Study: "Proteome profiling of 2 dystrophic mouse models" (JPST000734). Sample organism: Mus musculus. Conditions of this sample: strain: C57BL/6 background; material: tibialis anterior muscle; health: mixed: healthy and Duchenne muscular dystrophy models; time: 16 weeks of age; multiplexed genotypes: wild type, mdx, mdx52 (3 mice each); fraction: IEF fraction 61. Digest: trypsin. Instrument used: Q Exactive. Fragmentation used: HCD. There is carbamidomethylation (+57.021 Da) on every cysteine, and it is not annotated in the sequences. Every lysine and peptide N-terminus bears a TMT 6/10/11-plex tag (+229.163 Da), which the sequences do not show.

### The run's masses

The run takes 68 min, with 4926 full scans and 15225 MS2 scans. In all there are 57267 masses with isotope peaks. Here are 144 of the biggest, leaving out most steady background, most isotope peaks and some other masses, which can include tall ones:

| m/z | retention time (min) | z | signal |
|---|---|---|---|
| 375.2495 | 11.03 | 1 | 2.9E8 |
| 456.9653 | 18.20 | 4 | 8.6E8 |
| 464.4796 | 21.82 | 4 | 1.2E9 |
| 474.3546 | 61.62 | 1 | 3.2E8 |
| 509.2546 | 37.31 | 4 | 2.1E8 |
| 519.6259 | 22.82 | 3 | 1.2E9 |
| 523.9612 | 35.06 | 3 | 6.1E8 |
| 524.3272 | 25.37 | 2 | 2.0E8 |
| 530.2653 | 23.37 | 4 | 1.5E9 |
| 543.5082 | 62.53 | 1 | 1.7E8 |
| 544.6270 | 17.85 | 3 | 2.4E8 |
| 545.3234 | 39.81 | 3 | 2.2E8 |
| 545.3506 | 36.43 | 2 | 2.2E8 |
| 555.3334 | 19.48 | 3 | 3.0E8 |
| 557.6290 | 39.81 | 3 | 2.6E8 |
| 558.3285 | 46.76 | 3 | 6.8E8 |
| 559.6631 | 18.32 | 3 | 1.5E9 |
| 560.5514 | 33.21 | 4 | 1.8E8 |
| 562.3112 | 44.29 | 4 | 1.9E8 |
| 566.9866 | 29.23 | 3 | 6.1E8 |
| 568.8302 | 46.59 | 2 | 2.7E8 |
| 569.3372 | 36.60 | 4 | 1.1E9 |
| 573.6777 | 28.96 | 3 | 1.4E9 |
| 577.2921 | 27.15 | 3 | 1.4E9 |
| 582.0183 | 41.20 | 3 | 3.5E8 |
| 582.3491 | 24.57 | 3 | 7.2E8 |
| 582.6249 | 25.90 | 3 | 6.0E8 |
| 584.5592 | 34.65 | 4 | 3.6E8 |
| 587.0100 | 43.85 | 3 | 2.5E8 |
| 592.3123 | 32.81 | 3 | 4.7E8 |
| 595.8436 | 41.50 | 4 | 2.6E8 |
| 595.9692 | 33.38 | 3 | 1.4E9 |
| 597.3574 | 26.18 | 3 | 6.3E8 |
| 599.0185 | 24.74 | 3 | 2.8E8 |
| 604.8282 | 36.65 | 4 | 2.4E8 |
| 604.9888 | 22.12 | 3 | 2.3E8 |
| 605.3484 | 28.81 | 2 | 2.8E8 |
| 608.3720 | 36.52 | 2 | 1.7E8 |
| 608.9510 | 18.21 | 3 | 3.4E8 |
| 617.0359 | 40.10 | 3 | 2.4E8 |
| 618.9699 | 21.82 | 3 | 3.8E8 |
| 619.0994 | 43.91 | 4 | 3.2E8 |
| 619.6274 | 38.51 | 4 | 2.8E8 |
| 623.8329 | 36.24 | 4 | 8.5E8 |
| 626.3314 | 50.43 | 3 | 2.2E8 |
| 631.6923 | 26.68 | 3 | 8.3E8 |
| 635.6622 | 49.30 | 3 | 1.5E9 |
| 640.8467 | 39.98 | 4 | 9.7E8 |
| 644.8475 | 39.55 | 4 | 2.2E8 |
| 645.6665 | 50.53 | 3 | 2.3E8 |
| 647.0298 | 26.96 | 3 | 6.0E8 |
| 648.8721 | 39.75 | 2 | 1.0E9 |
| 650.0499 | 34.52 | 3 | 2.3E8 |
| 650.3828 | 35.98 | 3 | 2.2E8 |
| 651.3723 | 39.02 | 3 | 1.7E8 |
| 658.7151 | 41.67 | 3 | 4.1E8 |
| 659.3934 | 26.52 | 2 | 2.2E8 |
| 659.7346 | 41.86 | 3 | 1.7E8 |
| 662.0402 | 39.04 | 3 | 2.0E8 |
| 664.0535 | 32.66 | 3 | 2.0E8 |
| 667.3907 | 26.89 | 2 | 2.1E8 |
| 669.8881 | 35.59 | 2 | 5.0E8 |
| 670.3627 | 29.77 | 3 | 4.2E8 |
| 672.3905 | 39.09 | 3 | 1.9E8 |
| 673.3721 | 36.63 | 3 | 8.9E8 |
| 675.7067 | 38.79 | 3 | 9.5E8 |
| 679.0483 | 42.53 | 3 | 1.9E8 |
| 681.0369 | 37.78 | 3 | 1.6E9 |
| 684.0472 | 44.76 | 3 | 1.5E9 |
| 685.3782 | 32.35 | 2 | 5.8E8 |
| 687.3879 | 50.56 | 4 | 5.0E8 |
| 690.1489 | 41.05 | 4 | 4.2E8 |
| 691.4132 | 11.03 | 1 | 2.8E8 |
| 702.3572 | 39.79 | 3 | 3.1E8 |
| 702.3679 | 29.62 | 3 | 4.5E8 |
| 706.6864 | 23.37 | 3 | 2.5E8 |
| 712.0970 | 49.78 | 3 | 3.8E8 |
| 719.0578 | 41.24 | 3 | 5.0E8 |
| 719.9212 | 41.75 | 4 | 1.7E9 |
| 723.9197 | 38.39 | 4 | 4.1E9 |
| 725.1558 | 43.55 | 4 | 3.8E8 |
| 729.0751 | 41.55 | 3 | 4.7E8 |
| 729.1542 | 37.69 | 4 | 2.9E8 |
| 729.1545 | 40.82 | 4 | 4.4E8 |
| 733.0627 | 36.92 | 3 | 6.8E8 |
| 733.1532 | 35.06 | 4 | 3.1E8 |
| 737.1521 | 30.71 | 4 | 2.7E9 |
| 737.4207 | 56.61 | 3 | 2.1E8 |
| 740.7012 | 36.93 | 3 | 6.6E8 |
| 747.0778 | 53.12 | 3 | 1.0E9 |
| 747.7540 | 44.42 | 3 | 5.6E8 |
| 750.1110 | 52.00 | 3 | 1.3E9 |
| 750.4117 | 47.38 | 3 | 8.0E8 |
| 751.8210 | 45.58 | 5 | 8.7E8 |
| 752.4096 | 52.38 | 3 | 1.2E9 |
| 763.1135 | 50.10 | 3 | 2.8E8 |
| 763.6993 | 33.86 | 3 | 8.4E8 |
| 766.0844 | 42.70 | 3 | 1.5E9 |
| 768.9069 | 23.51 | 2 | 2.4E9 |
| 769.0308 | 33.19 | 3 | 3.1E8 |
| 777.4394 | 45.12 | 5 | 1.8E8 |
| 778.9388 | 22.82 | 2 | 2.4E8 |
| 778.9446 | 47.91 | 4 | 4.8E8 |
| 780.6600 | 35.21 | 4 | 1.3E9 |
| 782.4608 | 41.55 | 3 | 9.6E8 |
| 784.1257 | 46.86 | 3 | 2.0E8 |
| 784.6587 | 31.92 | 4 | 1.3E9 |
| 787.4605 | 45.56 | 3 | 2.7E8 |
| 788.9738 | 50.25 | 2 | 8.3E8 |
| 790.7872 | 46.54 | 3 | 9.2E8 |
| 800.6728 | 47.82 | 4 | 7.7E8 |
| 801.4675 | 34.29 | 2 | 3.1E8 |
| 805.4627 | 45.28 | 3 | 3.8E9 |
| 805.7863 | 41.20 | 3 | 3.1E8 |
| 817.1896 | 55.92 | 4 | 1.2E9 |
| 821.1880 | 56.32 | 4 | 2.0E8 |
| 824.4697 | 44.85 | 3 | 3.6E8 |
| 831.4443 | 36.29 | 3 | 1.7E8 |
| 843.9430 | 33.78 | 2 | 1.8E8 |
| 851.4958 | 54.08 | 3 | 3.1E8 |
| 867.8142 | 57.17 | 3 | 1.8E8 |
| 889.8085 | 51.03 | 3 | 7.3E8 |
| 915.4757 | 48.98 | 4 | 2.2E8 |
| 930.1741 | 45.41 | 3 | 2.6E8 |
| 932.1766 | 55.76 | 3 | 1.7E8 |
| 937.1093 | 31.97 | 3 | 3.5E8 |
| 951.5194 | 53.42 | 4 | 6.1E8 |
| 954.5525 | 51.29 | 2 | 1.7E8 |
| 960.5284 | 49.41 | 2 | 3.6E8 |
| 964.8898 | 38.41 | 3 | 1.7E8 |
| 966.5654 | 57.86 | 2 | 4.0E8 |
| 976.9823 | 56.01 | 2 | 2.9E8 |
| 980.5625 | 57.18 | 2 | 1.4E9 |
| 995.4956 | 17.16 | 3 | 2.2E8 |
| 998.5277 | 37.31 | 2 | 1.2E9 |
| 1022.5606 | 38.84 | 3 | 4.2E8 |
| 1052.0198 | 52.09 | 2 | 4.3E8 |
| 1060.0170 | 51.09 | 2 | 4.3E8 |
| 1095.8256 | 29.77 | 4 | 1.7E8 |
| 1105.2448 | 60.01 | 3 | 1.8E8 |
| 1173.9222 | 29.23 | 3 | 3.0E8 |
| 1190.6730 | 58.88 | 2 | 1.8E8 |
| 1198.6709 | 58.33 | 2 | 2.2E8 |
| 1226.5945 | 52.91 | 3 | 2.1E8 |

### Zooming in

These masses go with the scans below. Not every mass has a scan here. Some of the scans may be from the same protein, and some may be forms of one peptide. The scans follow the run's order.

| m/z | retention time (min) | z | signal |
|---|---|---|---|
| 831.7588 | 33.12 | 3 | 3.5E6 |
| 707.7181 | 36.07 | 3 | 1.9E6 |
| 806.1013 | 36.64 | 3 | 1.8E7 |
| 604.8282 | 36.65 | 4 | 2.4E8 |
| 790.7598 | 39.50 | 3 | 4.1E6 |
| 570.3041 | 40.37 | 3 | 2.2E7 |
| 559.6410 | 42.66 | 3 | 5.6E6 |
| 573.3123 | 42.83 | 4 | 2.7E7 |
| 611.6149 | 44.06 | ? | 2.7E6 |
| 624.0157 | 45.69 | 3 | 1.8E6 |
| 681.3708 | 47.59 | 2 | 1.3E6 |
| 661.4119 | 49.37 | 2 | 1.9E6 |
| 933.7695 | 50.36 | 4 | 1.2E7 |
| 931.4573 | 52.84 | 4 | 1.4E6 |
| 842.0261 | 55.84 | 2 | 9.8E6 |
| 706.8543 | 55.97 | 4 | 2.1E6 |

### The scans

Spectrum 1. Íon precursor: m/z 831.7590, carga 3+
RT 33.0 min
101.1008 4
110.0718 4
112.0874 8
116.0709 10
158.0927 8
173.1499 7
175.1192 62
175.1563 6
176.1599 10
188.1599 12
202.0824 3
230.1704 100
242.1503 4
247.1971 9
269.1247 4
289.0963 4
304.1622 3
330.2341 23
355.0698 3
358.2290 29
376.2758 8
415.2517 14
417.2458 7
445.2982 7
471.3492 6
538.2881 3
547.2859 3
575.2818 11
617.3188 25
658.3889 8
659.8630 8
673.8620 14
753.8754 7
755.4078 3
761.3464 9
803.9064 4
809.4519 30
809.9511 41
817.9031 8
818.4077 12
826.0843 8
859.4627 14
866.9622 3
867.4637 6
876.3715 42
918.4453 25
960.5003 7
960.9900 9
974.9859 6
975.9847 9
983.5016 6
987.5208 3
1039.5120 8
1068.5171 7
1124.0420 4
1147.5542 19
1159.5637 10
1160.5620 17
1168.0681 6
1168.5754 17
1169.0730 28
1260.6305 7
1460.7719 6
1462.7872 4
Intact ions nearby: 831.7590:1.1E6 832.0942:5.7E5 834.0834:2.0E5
Best candidate: QGCGEDKICQSNLQLER
Match confidence: 0.99
Source protein: Integrin alpha-7 (Itga7, A0A8V5L190)
Annotated peaks:
* 112.09 = imm(R-NH3)
* 158.09 = y1-NH3
* 175.12 = y1
* 202.08 = internal SN
* 230.17 = cleaved tag
* 242.15 = internal LQ
* 289.10 = internal CQ
* 304.16 = y2
* 330.23 = a1
* 358.23 = b1
* 415.25 = b2
* 417.25 = y3
* 471.35 = internal KI
* 547.29 = a3
* 575.28 = b3
* 617.32 = b7++
* 658.39 = y5
* 673.86 = b8++
* 753.88 = b9++
* 755.41 = y6-NH3
* 761.35 = b5
* 809.45 = y11++
* 809.95 = y11++ iso1
* 817.90 = b10++
* 818.41 = b10++ iso1
* 826.08 = prec-NH3+++
* 859.46 = y7
* 866.96 = y12++
* 867.46 = y12++ iso1
* 876.37 = b6
* 918.45 = b12++
* 974.99 = b13++
* 987.52 = y8
* 1068.52 = y16++
* 1147.55 = y9
* 1260.63 = y10

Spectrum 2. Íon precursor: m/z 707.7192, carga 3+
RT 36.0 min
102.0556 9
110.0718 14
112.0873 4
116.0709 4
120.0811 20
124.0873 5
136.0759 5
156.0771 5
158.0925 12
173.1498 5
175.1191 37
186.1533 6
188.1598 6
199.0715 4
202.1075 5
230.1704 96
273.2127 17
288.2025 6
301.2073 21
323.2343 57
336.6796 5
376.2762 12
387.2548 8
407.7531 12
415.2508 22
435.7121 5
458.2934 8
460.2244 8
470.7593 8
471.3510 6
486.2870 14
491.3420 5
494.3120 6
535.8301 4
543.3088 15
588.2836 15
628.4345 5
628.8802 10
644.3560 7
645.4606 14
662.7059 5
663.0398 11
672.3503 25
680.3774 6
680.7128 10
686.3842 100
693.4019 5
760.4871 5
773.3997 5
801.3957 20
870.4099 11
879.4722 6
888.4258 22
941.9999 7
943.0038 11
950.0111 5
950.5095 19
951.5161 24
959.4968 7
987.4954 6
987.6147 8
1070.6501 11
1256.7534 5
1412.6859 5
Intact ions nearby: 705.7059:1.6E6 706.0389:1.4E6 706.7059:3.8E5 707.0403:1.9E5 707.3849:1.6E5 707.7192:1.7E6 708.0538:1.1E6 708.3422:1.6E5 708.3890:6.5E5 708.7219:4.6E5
Best candidate: ANAGEESVM[Oxidation]NLDKLR
Match confidence: 0.99
Source protein: Succinate dehydrogenase [ubiquinone] flavoprotein subunit, mitochondrial (Sdha, Q8K2B3)
Annotated peaks:
* 102.06 = imm(E)
* 112.09 = imm(R-NH3)
* 158.09 = y1-NH3
* 175.12 = y1
* 230.17 = cleaved tag
* 273.21 = a1
* 288.20 = y2
* 301.21 = b1
* 323.23 = y3++
* 387.25 = a2
* 415.25 = b2
* 458.29 = a3
* 486.29 = b3
* 494.31 = y6++
* 543.31 = b4
* 628.43 = y3-NH3
* 644.36 = a5
* 645.46 = y3
* 672.35 = b5
* 686.38 = prec-CH4SO+++
* 760.49 = y4
* 773.40 = a6
* 801.40 = b6
* 870.41 = b7-H2O
* 888.43 = b7
* 959.50 = a8
* 987.50 = b8
* 987.61 = y6
* 1070.65 = y7-CH4SO
* 1256.75 = y9-CH4SO
* 1412.69 = b12-CH4SO

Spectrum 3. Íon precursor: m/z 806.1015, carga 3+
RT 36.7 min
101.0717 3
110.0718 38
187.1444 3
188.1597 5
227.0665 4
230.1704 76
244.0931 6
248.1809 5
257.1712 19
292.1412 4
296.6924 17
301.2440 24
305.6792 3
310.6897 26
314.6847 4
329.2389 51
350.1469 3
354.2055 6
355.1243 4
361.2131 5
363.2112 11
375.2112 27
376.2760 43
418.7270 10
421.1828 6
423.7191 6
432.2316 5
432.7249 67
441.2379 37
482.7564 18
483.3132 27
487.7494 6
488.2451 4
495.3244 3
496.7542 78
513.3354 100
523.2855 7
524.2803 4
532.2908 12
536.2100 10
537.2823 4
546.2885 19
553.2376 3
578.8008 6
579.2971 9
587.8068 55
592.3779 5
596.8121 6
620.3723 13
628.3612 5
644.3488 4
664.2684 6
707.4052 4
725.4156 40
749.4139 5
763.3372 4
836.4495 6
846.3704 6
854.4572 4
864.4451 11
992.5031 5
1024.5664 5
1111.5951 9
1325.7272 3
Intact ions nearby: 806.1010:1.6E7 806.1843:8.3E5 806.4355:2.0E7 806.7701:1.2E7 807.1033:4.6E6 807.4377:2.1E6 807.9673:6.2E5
Best candidate: VPGHEDQVTISGLEPDHK
Match confidence: 0.99
Source protein: Tenascin XB (Tnxb, A0A5F8MPH8)
Annotated peaks:
* 101.07 = imm(Q)
* 110.07 = imm(H)
* 230.17 = cleaved tag
* 244.09 = internal DQ
* 257.17 = y2++
* 292.14 = internal PGH
* 301.24 = a1
* 305.68 = y3-H2O++
* 310.69 = b4++
* 314.68 = y3++
* 329.24 = b1
* 350.15 = internal PDH
* 354.21 = y4-H2O++
* 363.21 = y4++
* 375.21 = b5++
* 376.28 = y1
* 418.73 = y5-H2O++
* 421.18 = internal PGHE
* 423.72 = b6-H2O++
* 432.72 = b6++
* 483.31 = b3
* 487.75 = b7-H2O++
* 488.25 = b7-NH3++
* 495.32 = y2-H2O
* 496.75 = b7++
* 513.34 = y2
* 536.21 = internal PGHED
* 537.28 = b8-H2O++
* 546.29 = b8++
* 587.81 = b9-H2O++
* 592.38 = a4
* 596.81 = b9++
* 620.37 = b4
* 628.36 = y3
* 644.35 = b10-H2O++
* 664.27 = internal PGHEDQ
* 707.41 = y4-H2O
* 725.42 = y4
* 749.41 = b5
* 836.45 = y5-H2O
* 854.46 = y5
* 864.45 = b6
* 992.50 = b7
* 1024.57 = y7
* 1111.60 = y8
* 1325.73 = y10

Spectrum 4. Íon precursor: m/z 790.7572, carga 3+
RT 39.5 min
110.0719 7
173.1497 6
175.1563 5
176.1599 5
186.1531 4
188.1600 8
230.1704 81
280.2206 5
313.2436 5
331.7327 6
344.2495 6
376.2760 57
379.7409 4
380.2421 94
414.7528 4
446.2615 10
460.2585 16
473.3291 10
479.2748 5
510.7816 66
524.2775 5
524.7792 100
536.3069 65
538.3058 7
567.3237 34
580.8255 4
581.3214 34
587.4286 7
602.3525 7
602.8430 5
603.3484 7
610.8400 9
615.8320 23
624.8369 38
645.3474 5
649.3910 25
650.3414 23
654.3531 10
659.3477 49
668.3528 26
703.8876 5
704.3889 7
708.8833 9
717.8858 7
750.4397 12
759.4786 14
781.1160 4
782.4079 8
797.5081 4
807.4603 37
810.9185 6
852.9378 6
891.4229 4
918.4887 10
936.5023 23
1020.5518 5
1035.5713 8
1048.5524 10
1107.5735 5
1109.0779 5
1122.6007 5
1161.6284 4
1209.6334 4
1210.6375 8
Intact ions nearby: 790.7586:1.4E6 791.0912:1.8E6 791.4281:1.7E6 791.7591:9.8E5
Best candidate: KGDCEISSVEGTLCK
Match confidence: 0.99
Source protein: CD302 antigen (Cd302, Q9DCG2)
Annotated peaks:
* 230.17 = cleaved tag
* 376.28 = y1
* 380.24 = b3++
* 460.26 = b4++
* 524.78 = b5++
* 536.31 = y2
* 581.32 = b6++
* 587.43 = b1
* 615.83 = b7-H2O++
* 624.84 = b7++
* 649.39 = y3
* 659.35 = b8-H2O++
* 668.35 = b8++
* 708.88 = b9-H2O++
* 717.89 = b9++
* 750.44 = y4
* 759.48 = b3
* 782.41 = b10++
* 807.46 = y5
* 810.92 = b11++
* 852.94 = b12-NH3++
* 918.49 = y6-H2O
* 936.50 = y6
* 1020.55 = a5
* 1035.57 = y7
* 1048.55 = b5
* 1122.60 = y8
* 1161.63 = b6
* 1209.63 = y9

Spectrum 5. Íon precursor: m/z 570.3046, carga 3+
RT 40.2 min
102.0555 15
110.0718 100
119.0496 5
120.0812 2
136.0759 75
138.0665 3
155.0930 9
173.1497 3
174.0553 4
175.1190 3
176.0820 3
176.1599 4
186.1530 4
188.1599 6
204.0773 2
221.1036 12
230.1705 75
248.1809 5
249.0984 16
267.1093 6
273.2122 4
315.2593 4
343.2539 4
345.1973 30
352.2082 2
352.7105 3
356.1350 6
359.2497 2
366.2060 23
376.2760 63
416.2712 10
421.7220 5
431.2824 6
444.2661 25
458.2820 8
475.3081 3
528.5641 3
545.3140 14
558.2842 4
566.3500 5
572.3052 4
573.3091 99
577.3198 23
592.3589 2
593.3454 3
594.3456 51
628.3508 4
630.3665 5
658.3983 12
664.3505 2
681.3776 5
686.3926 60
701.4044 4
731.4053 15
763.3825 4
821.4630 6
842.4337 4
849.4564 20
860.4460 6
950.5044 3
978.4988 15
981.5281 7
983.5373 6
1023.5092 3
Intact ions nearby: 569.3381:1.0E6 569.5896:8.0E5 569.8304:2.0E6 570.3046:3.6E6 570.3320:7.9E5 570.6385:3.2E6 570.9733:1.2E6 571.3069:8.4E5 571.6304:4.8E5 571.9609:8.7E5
Best candidate: DVELYEHW[Dioxidation]K
Match confidence: 0.90
Source protein: ATP-binding cassette sub-family C member 9 (Abcc9, P70170)
Annotated peaks:
* 102.06 = imm(E)
* 110.07 = imm(H)
* 136.08 = imm(Y)
* 230.17 = cleaved tag
* 249.10 = internal EH-H2O
* 267.11 = internal EH
* 345.20 = b1
* 356.14 = internal HW[Dioxidation]
* 359.25 = y1-NH3
* 366.21 = y3++
* 376.28 = y1
* 416.27 = a2
* 421.72 = y4-H2O++
* 444.27 = b2
* 545.31 = a3
* 558.28 = b7++
* 573.31 = b3
* 577.32 = y2-NH3
* 594.35 = y2
* 658.40 = a4
* 686.39 = b4
* 731.41 = y3
* 821.46 = a5
* 842.43 = y4-H2O
* 849.46 = b5
* 860.45 = y4
* 950.50 = a6
* 978.50 = b6
* 1023.51 = y5

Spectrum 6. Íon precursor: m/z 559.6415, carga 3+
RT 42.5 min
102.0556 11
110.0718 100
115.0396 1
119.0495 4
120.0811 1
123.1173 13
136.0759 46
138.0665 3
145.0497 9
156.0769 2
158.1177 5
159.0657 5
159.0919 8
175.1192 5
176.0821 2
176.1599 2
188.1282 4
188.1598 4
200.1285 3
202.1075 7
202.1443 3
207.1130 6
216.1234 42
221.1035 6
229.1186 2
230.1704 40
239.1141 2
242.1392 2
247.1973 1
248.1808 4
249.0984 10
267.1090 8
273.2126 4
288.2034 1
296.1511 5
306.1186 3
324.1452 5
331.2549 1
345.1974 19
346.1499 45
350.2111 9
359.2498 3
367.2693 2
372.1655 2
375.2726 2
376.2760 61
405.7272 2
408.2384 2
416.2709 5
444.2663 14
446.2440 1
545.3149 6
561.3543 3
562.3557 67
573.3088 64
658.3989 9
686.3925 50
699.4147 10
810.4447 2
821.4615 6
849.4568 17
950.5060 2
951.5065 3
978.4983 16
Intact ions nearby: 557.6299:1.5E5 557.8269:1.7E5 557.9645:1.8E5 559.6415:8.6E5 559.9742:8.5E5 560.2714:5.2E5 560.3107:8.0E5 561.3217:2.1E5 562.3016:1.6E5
Compared with scan 5, this peptide measures about 31.99 Da lighter. Recurring here: that scan's b1, b2, b3, b4, b5, b6 and y1. Moved by the same mass, divided by the ion's charge: that scan's y2 to 562.36, y3 to 699.41, y3++ to 350.21.
Best candidate: DVELYEHWK
Match confidence: 0.99
Source protein: ATP-binding cassette sub-family C member 9 (Abcc9, P70170)
Annotated peaks:
* 102.06 = imm(E)
* 110.07 = imm(H)
* 136.08 = imm(Y)
* 159.09 = imm(W)
* 229.12 = internal VE
* 230.17 = cleaved tag
* 239.11 = internal EH-CO
* 249.10 = internal EH-H2O
* 267.11 = internal EH
* 296.15 = internal HW-CO
* 324.15 = internal HW
* 345.20 = b1
* 350.21 = y3++
* 359.25 = y1-NH3
* 376.28 = y1
* 405.73 = y4-H2O++
* 416.27 = a2
* 444.27 = b2
* 545.31 = a3
* 562.36 = y2
* 573.31 = b3
* 658.40 = a4
* 686.39 = b4
* 699.41 = y3
* 810.44 = y4-H2O
* 821.46 = a5
* 849.46 = b5
* 950.51 = a6
* 978.50 = b6

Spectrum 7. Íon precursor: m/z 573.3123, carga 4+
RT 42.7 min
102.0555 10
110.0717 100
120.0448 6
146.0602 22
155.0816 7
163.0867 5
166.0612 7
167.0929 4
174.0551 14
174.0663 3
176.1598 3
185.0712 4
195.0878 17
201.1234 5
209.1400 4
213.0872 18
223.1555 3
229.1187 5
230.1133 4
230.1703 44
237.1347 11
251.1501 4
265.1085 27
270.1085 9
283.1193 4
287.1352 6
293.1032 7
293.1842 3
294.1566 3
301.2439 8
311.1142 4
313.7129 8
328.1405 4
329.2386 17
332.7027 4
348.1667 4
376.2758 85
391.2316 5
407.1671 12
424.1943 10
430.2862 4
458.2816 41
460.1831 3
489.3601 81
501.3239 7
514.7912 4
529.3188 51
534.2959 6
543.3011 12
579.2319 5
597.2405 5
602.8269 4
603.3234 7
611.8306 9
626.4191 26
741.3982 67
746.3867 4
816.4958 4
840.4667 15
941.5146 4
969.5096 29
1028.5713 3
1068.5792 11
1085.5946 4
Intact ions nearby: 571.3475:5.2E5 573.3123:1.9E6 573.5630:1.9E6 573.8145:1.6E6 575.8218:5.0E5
Best candidate: VEAPDVEVHGPDW[Trp->Kynurenin]HLK
Match confidence: 0.90
Source protein: AHNAK nucleoprotein (Ahnak, E9Q616)
Annotated peaks:
* 102.06 = imm(E)
* 110.07 = imm(H)
* 155.08 = internal GP
* 167.09 = internal HG-CO
* 195.09 = internal HG
* 201.12 = internal VE-CO
* 209.14 = internal VH-CO
* 213.09 = internal PD
* 223.16 = internal HL-CO
* 229.12 = internal VE
* 230.17 = cleaved tag
* 237.13 = internal VH
* 251.15 = internal HL
* 270.11 = internal GPD
* 294.16 = internal VHG
* 301.24 = a1
* 313.71 = y3++
* 328.14 = internal W[Trp->Kynurenin]H
* 329.24 = b1
* 376.28 = y1
* 407.17 = internal HGPD
* 430.29 = a2
* 458.28 = b2
* 460.18 = internal GPDW[Trp->Kynurenin]
* 489.36 = y2
* 501.32 = a3
* 514.79 = y6++
* 529.32 = b3
* 534.30 = y7-H2O++
* 543.30 = y7++
* 602.83 = y8-H2O++
* 603.32 = b9++
* 611.83 = y8++
* 626.42 = y3
* 741.40 = b5
* 816.50 = y4
* 840.47 = b6
* 941.51 = a7
* 969.51 = b7
* 1028.57 = y6
* 1068.58 = b8
* 1085.59 = y7

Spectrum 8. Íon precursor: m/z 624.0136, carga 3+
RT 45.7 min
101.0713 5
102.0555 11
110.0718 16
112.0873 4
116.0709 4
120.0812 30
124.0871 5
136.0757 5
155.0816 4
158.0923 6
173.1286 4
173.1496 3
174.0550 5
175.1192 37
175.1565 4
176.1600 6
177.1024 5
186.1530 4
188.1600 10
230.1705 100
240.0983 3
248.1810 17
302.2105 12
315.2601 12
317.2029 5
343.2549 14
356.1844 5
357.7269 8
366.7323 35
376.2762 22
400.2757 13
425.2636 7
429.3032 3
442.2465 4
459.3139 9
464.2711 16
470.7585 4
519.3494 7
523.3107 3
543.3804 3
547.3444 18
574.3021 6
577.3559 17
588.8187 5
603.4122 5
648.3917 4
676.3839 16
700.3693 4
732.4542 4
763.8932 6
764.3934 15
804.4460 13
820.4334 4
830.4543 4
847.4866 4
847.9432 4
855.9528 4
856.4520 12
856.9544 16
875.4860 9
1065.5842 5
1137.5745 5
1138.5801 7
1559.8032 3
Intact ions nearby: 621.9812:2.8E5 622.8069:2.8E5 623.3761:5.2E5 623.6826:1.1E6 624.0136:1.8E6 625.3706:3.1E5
Best candidate: LGFEQAFDEAKR with an M+1 precursor
Match confidence: 0.99
Source protein: Rho guanine nucleotide exchange factor 17 (Arhgef17, Q80U35)
Annotated peaks:
* 101.07 = imm(Q)
* 102.06 = imm(E)
* 112.09 = imm(R-NH3)
* 120.08 = imm(F)
* 158.09 = y1-NH3
* 175.12 = y1
* 230.17 = cleaved tag
* 302.21 = y3++
* 315.26 = a1
* 343.25 = b1
* 357.73 = y4-H2O++
* 366.73 = y4++
* 400.28 = b2
* 429.30 = internal AK
* 519.35 = a3
* 547.34 = b3
* 588.82 = y8-NH3++
* 603.41 = y3
* 648.39 = a4
* 676.38 = b4
* 732.45 = y4
* 763.89 = y11++
* 764.39 = y11++ iso1
* 804.45 = b5
* 830.45 = y5-NH3
* 847.49 = y5
* 875.49 = b6
* 1065.58 = y7
* 1137.57 = b8
* 1138.58 = b8 iso1

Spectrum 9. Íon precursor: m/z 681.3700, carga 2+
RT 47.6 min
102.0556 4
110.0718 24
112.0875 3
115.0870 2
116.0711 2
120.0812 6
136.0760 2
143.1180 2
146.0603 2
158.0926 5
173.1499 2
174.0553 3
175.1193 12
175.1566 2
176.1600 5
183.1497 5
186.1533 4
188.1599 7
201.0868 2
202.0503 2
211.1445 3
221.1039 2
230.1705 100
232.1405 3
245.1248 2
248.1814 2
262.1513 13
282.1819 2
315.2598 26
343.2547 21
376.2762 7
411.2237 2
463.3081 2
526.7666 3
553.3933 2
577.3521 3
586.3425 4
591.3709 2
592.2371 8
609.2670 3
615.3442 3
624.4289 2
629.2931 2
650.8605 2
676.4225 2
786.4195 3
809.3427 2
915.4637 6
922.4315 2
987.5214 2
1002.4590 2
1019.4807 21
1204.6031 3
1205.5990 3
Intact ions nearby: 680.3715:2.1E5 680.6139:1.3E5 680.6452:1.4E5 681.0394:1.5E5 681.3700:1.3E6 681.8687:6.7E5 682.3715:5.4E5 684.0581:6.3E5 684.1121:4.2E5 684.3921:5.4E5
Best candidate: IPLAEW[Dioxidation]ESR
Match confidence: 0.90
Source protein: Cytochrome b-c1 complex subunit 1, mitochondrial (Uqcrc1, Q9CZ13)
Annotated peaks:
* 102.06 = imm(E)
* 112.09 = imm(R-NH3)
* 158.09 = y1-NH3
* 175.12 = y1
* 230.17 = cleaved tag
* 245.12 = y2-NH3
* 262.15 = y2
* 282.18 = internal PLA
* 315.26 = a1
* 343.25 = b1
* 411.22 = internal PLAE
* 553.39 = b3
* 592.24 = y4-NH3
* 609.27 = y4
* 624.43 = b4
* 629.29 = internal PLAEW[Dioxidation]
* 809.34 = y6
* 922.43 = y7
* 1002.46 = y8-NH3
* 1019.48 = y8

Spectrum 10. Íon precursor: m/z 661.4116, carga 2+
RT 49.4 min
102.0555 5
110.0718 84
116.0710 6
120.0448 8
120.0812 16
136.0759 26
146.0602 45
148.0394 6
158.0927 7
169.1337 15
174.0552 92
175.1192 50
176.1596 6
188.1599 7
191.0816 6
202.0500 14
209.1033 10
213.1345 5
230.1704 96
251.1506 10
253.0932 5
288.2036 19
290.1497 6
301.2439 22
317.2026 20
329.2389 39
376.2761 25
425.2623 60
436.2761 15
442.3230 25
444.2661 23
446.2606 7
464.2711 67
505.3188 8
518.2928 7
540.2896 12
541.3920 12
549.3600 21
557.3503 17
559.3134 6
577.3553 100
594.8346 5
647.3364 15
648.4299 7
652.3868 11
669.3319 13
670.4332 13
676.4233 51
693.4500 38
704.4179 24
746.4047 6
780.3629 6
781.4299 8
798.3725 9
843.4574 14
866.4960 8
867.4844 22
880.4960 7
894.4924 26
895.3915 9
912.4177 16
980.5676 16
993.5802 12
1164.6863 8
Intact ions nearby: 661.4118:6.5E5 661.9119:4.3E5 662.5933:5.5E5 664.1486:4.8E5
Best candidate: VLVEFEK
Match confidence: 0.90
Source protein: Protein mono-ADP-ribosyltransferase PARP14 (Parp14, Q2EMV9)
Annotated peaks:
* 102.06 = imm(E)
* 120.08 = imm(F)
* 230.17 = cleaved tag
* 301.24 = a1
* 329.24 = b1
* 376.28 = y1
* 442.32 = b2
* 505.32 = y2
* 541.39 = b3
* 652.39 = y3
* 670.43 = b4
* 781.43 = y4
* 880.50 = y5
* 993.58 = y6

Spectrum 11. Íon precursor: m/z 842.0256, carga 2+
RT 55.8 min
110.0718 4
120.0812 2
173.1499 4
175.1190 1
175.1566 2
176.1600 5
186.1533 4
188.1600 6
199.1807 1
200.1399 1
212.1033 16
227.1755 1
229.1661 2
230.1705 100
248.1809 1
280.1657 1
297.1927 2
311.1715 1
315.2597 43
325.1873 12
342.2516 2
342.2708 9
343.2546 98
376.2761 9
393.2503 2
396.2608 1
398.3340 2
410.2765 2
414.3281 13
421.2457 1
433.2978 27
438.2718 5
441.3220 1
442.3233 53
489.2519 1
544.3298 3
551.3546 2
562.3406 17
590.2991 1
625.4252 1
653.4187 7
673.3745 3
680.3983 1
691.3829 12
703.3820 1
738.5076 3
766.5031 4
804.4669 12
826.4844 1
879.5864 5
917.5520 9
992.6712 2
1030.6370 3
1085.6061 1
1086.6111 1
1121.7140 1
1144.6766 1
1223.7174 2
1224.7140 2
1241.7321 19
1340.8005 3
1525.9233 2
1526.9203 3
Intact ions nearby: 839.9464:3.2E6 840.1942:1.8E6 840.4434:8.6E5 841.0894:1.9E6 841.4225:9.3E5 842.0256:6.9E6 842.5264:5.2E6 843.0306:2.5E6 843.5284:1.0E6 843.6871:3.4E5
Best candidate: IVPNILLEQ[Deamidated]GK
Match confidence: 0.99
Source protein: Citrate synthase, mitochondrial (Cs, Q9CZU6)
Annotated peaks:
* 199.18 = internal IL-CO
* 212.10 = internal PN
* 227.18 = internal IL
* 230.17 = cleaved tag
* 311.17 = internal VPN
* 315.26 = a1
* 325.19 = internal PNI
* 343.25 = b1
* 376.28 = y1
* 414.33 = a2
* 433.30 = y2
* 438.27 = internal PNIL
* 442.32 = b2
* 544.33 = y3-H2O
* 551.35 = internal PNILL
* 562.34 = y3
* 625.43 = a4
* 653.42 = b4
* 673.37 = y4-H2O
* 680.40 = internal PNILLE
* 691.38 = y4
* 738.51 = a5
* 766.50 = b5
* 804.47 = y5
* 879.59 = b6
* 917.55 = y6
* 992.67 = b7
* 1030.64 = y7
* 1121.71 = b8
* 1144.68 = y8
* 1223.72 = y9-H2O
* 1224.71 = y9-NH3
* 1241.73 = y9
* 1340.80 = y10

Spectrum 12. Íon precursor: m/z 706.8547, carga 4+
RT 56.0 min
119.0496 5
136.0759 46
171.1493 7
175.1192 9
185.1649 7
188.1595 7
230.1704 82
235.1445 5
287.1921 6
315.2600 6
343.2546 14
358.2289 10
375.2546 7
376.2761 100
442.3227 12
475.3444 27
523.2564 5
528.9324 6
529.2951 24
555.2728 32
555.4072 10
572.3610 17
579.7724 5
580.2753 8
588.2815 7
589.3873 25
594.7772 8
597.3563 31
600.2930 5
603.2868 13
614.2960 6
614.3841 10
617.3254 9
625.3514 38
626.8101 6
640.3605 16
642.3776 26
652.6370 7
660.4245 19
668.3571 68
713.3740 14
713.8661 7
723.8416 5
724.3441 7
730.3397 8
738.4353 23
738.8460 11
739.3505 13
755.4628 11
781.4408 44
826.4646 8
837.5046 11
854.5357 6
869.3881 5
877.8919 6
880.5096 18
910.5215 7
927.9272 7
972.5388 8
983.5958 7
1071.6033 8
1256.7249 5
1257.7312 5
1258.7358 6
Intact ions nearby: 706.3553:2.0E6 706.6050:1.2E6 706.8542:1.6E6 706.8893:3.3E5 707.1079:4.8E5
Best candidate: HPEMADQARMPYTN[Deamidated]AVIHEVQR with an M+1 precursor
Match confidence: 0.45
Other contenders: HPEMADQARMPYTNAVIHEVQR with an M+2 precursor (prob. 0.05); HPEMADQ[Deamidated]ARMPYTNAVIHEVQR with an M+1 precursor (prob. 0.05)
Either deamidation, or the instrument picked a heavier isotope.
Source protein: Cytochrome P450 2D26 (Cyp2d26, Q8CIM7) (or a close relative), if the peptide is right
Annotated peaks for the leading candidate:
* 136.08 = imm(Y)
* 175.12 = y1
* 555.27 = b8++
* 668.36 = y5
* 781.44 = y6
* 880.51 = y7

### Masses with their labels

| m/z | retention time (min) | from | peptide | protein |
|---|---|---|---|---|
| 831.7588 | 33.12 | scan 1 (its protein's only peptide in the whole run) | QGCGEDKICQSNLQLER | Itga7 (rests on one peptide) |
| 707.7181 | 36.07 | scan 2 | ANAGEESVM[Oxidation]NLDKLR | Sdha |
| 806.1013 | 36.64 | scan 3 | VPGHEDQVTISGLEPDHK | Tnxb |
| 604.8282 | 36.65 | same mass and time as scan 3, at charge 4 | VPGHEDQVTISGLEPDHK | Tnxb |
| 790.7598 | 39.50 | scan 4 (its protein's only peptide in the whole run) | KGDCEISSVEGTLCK | Cd302 (rests on one peptide) |
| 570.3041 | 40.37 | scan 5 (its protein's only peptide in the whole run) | DVELYEHW[Dioxidation]K | Abcc9 (rests on one peptide) |
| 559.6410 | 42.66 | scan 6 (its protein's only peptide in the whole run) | DVELYEHWK | Abcc9 (rests on one peptide) |
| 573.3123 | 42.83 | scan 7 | VEAPDVEVHGPDW[Trp->Kynurenin]HLK | Ahnak |
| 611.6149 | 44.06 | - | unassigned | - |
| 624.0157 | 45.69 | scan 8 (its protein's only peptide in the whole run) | LGFEQAFDEAKR with an M+1 precursor | Arhgef17 (rests on one peptide) |
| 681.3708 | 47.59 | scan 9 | IPLAEW[Dioxidation]ESR | Uqcrc1 |
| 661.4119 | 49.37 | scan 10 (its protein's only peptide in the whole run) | VLVEFEK | Parp14 (rests on one peptide) |
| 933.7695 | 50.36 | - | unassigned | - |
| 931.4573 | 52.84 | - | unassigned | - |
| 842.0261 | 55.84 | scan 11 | IVPNILLEQ[Deamidated]GK | Cs |
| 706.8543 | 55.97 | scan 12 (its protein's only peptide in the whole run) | HPEMADQARMPYTN[Deamidated]AVIHEVQR with an M+1 precursor (only a guess) | Cyp2d26 (or a close relative), if the peptide is right (rests on one peptide) |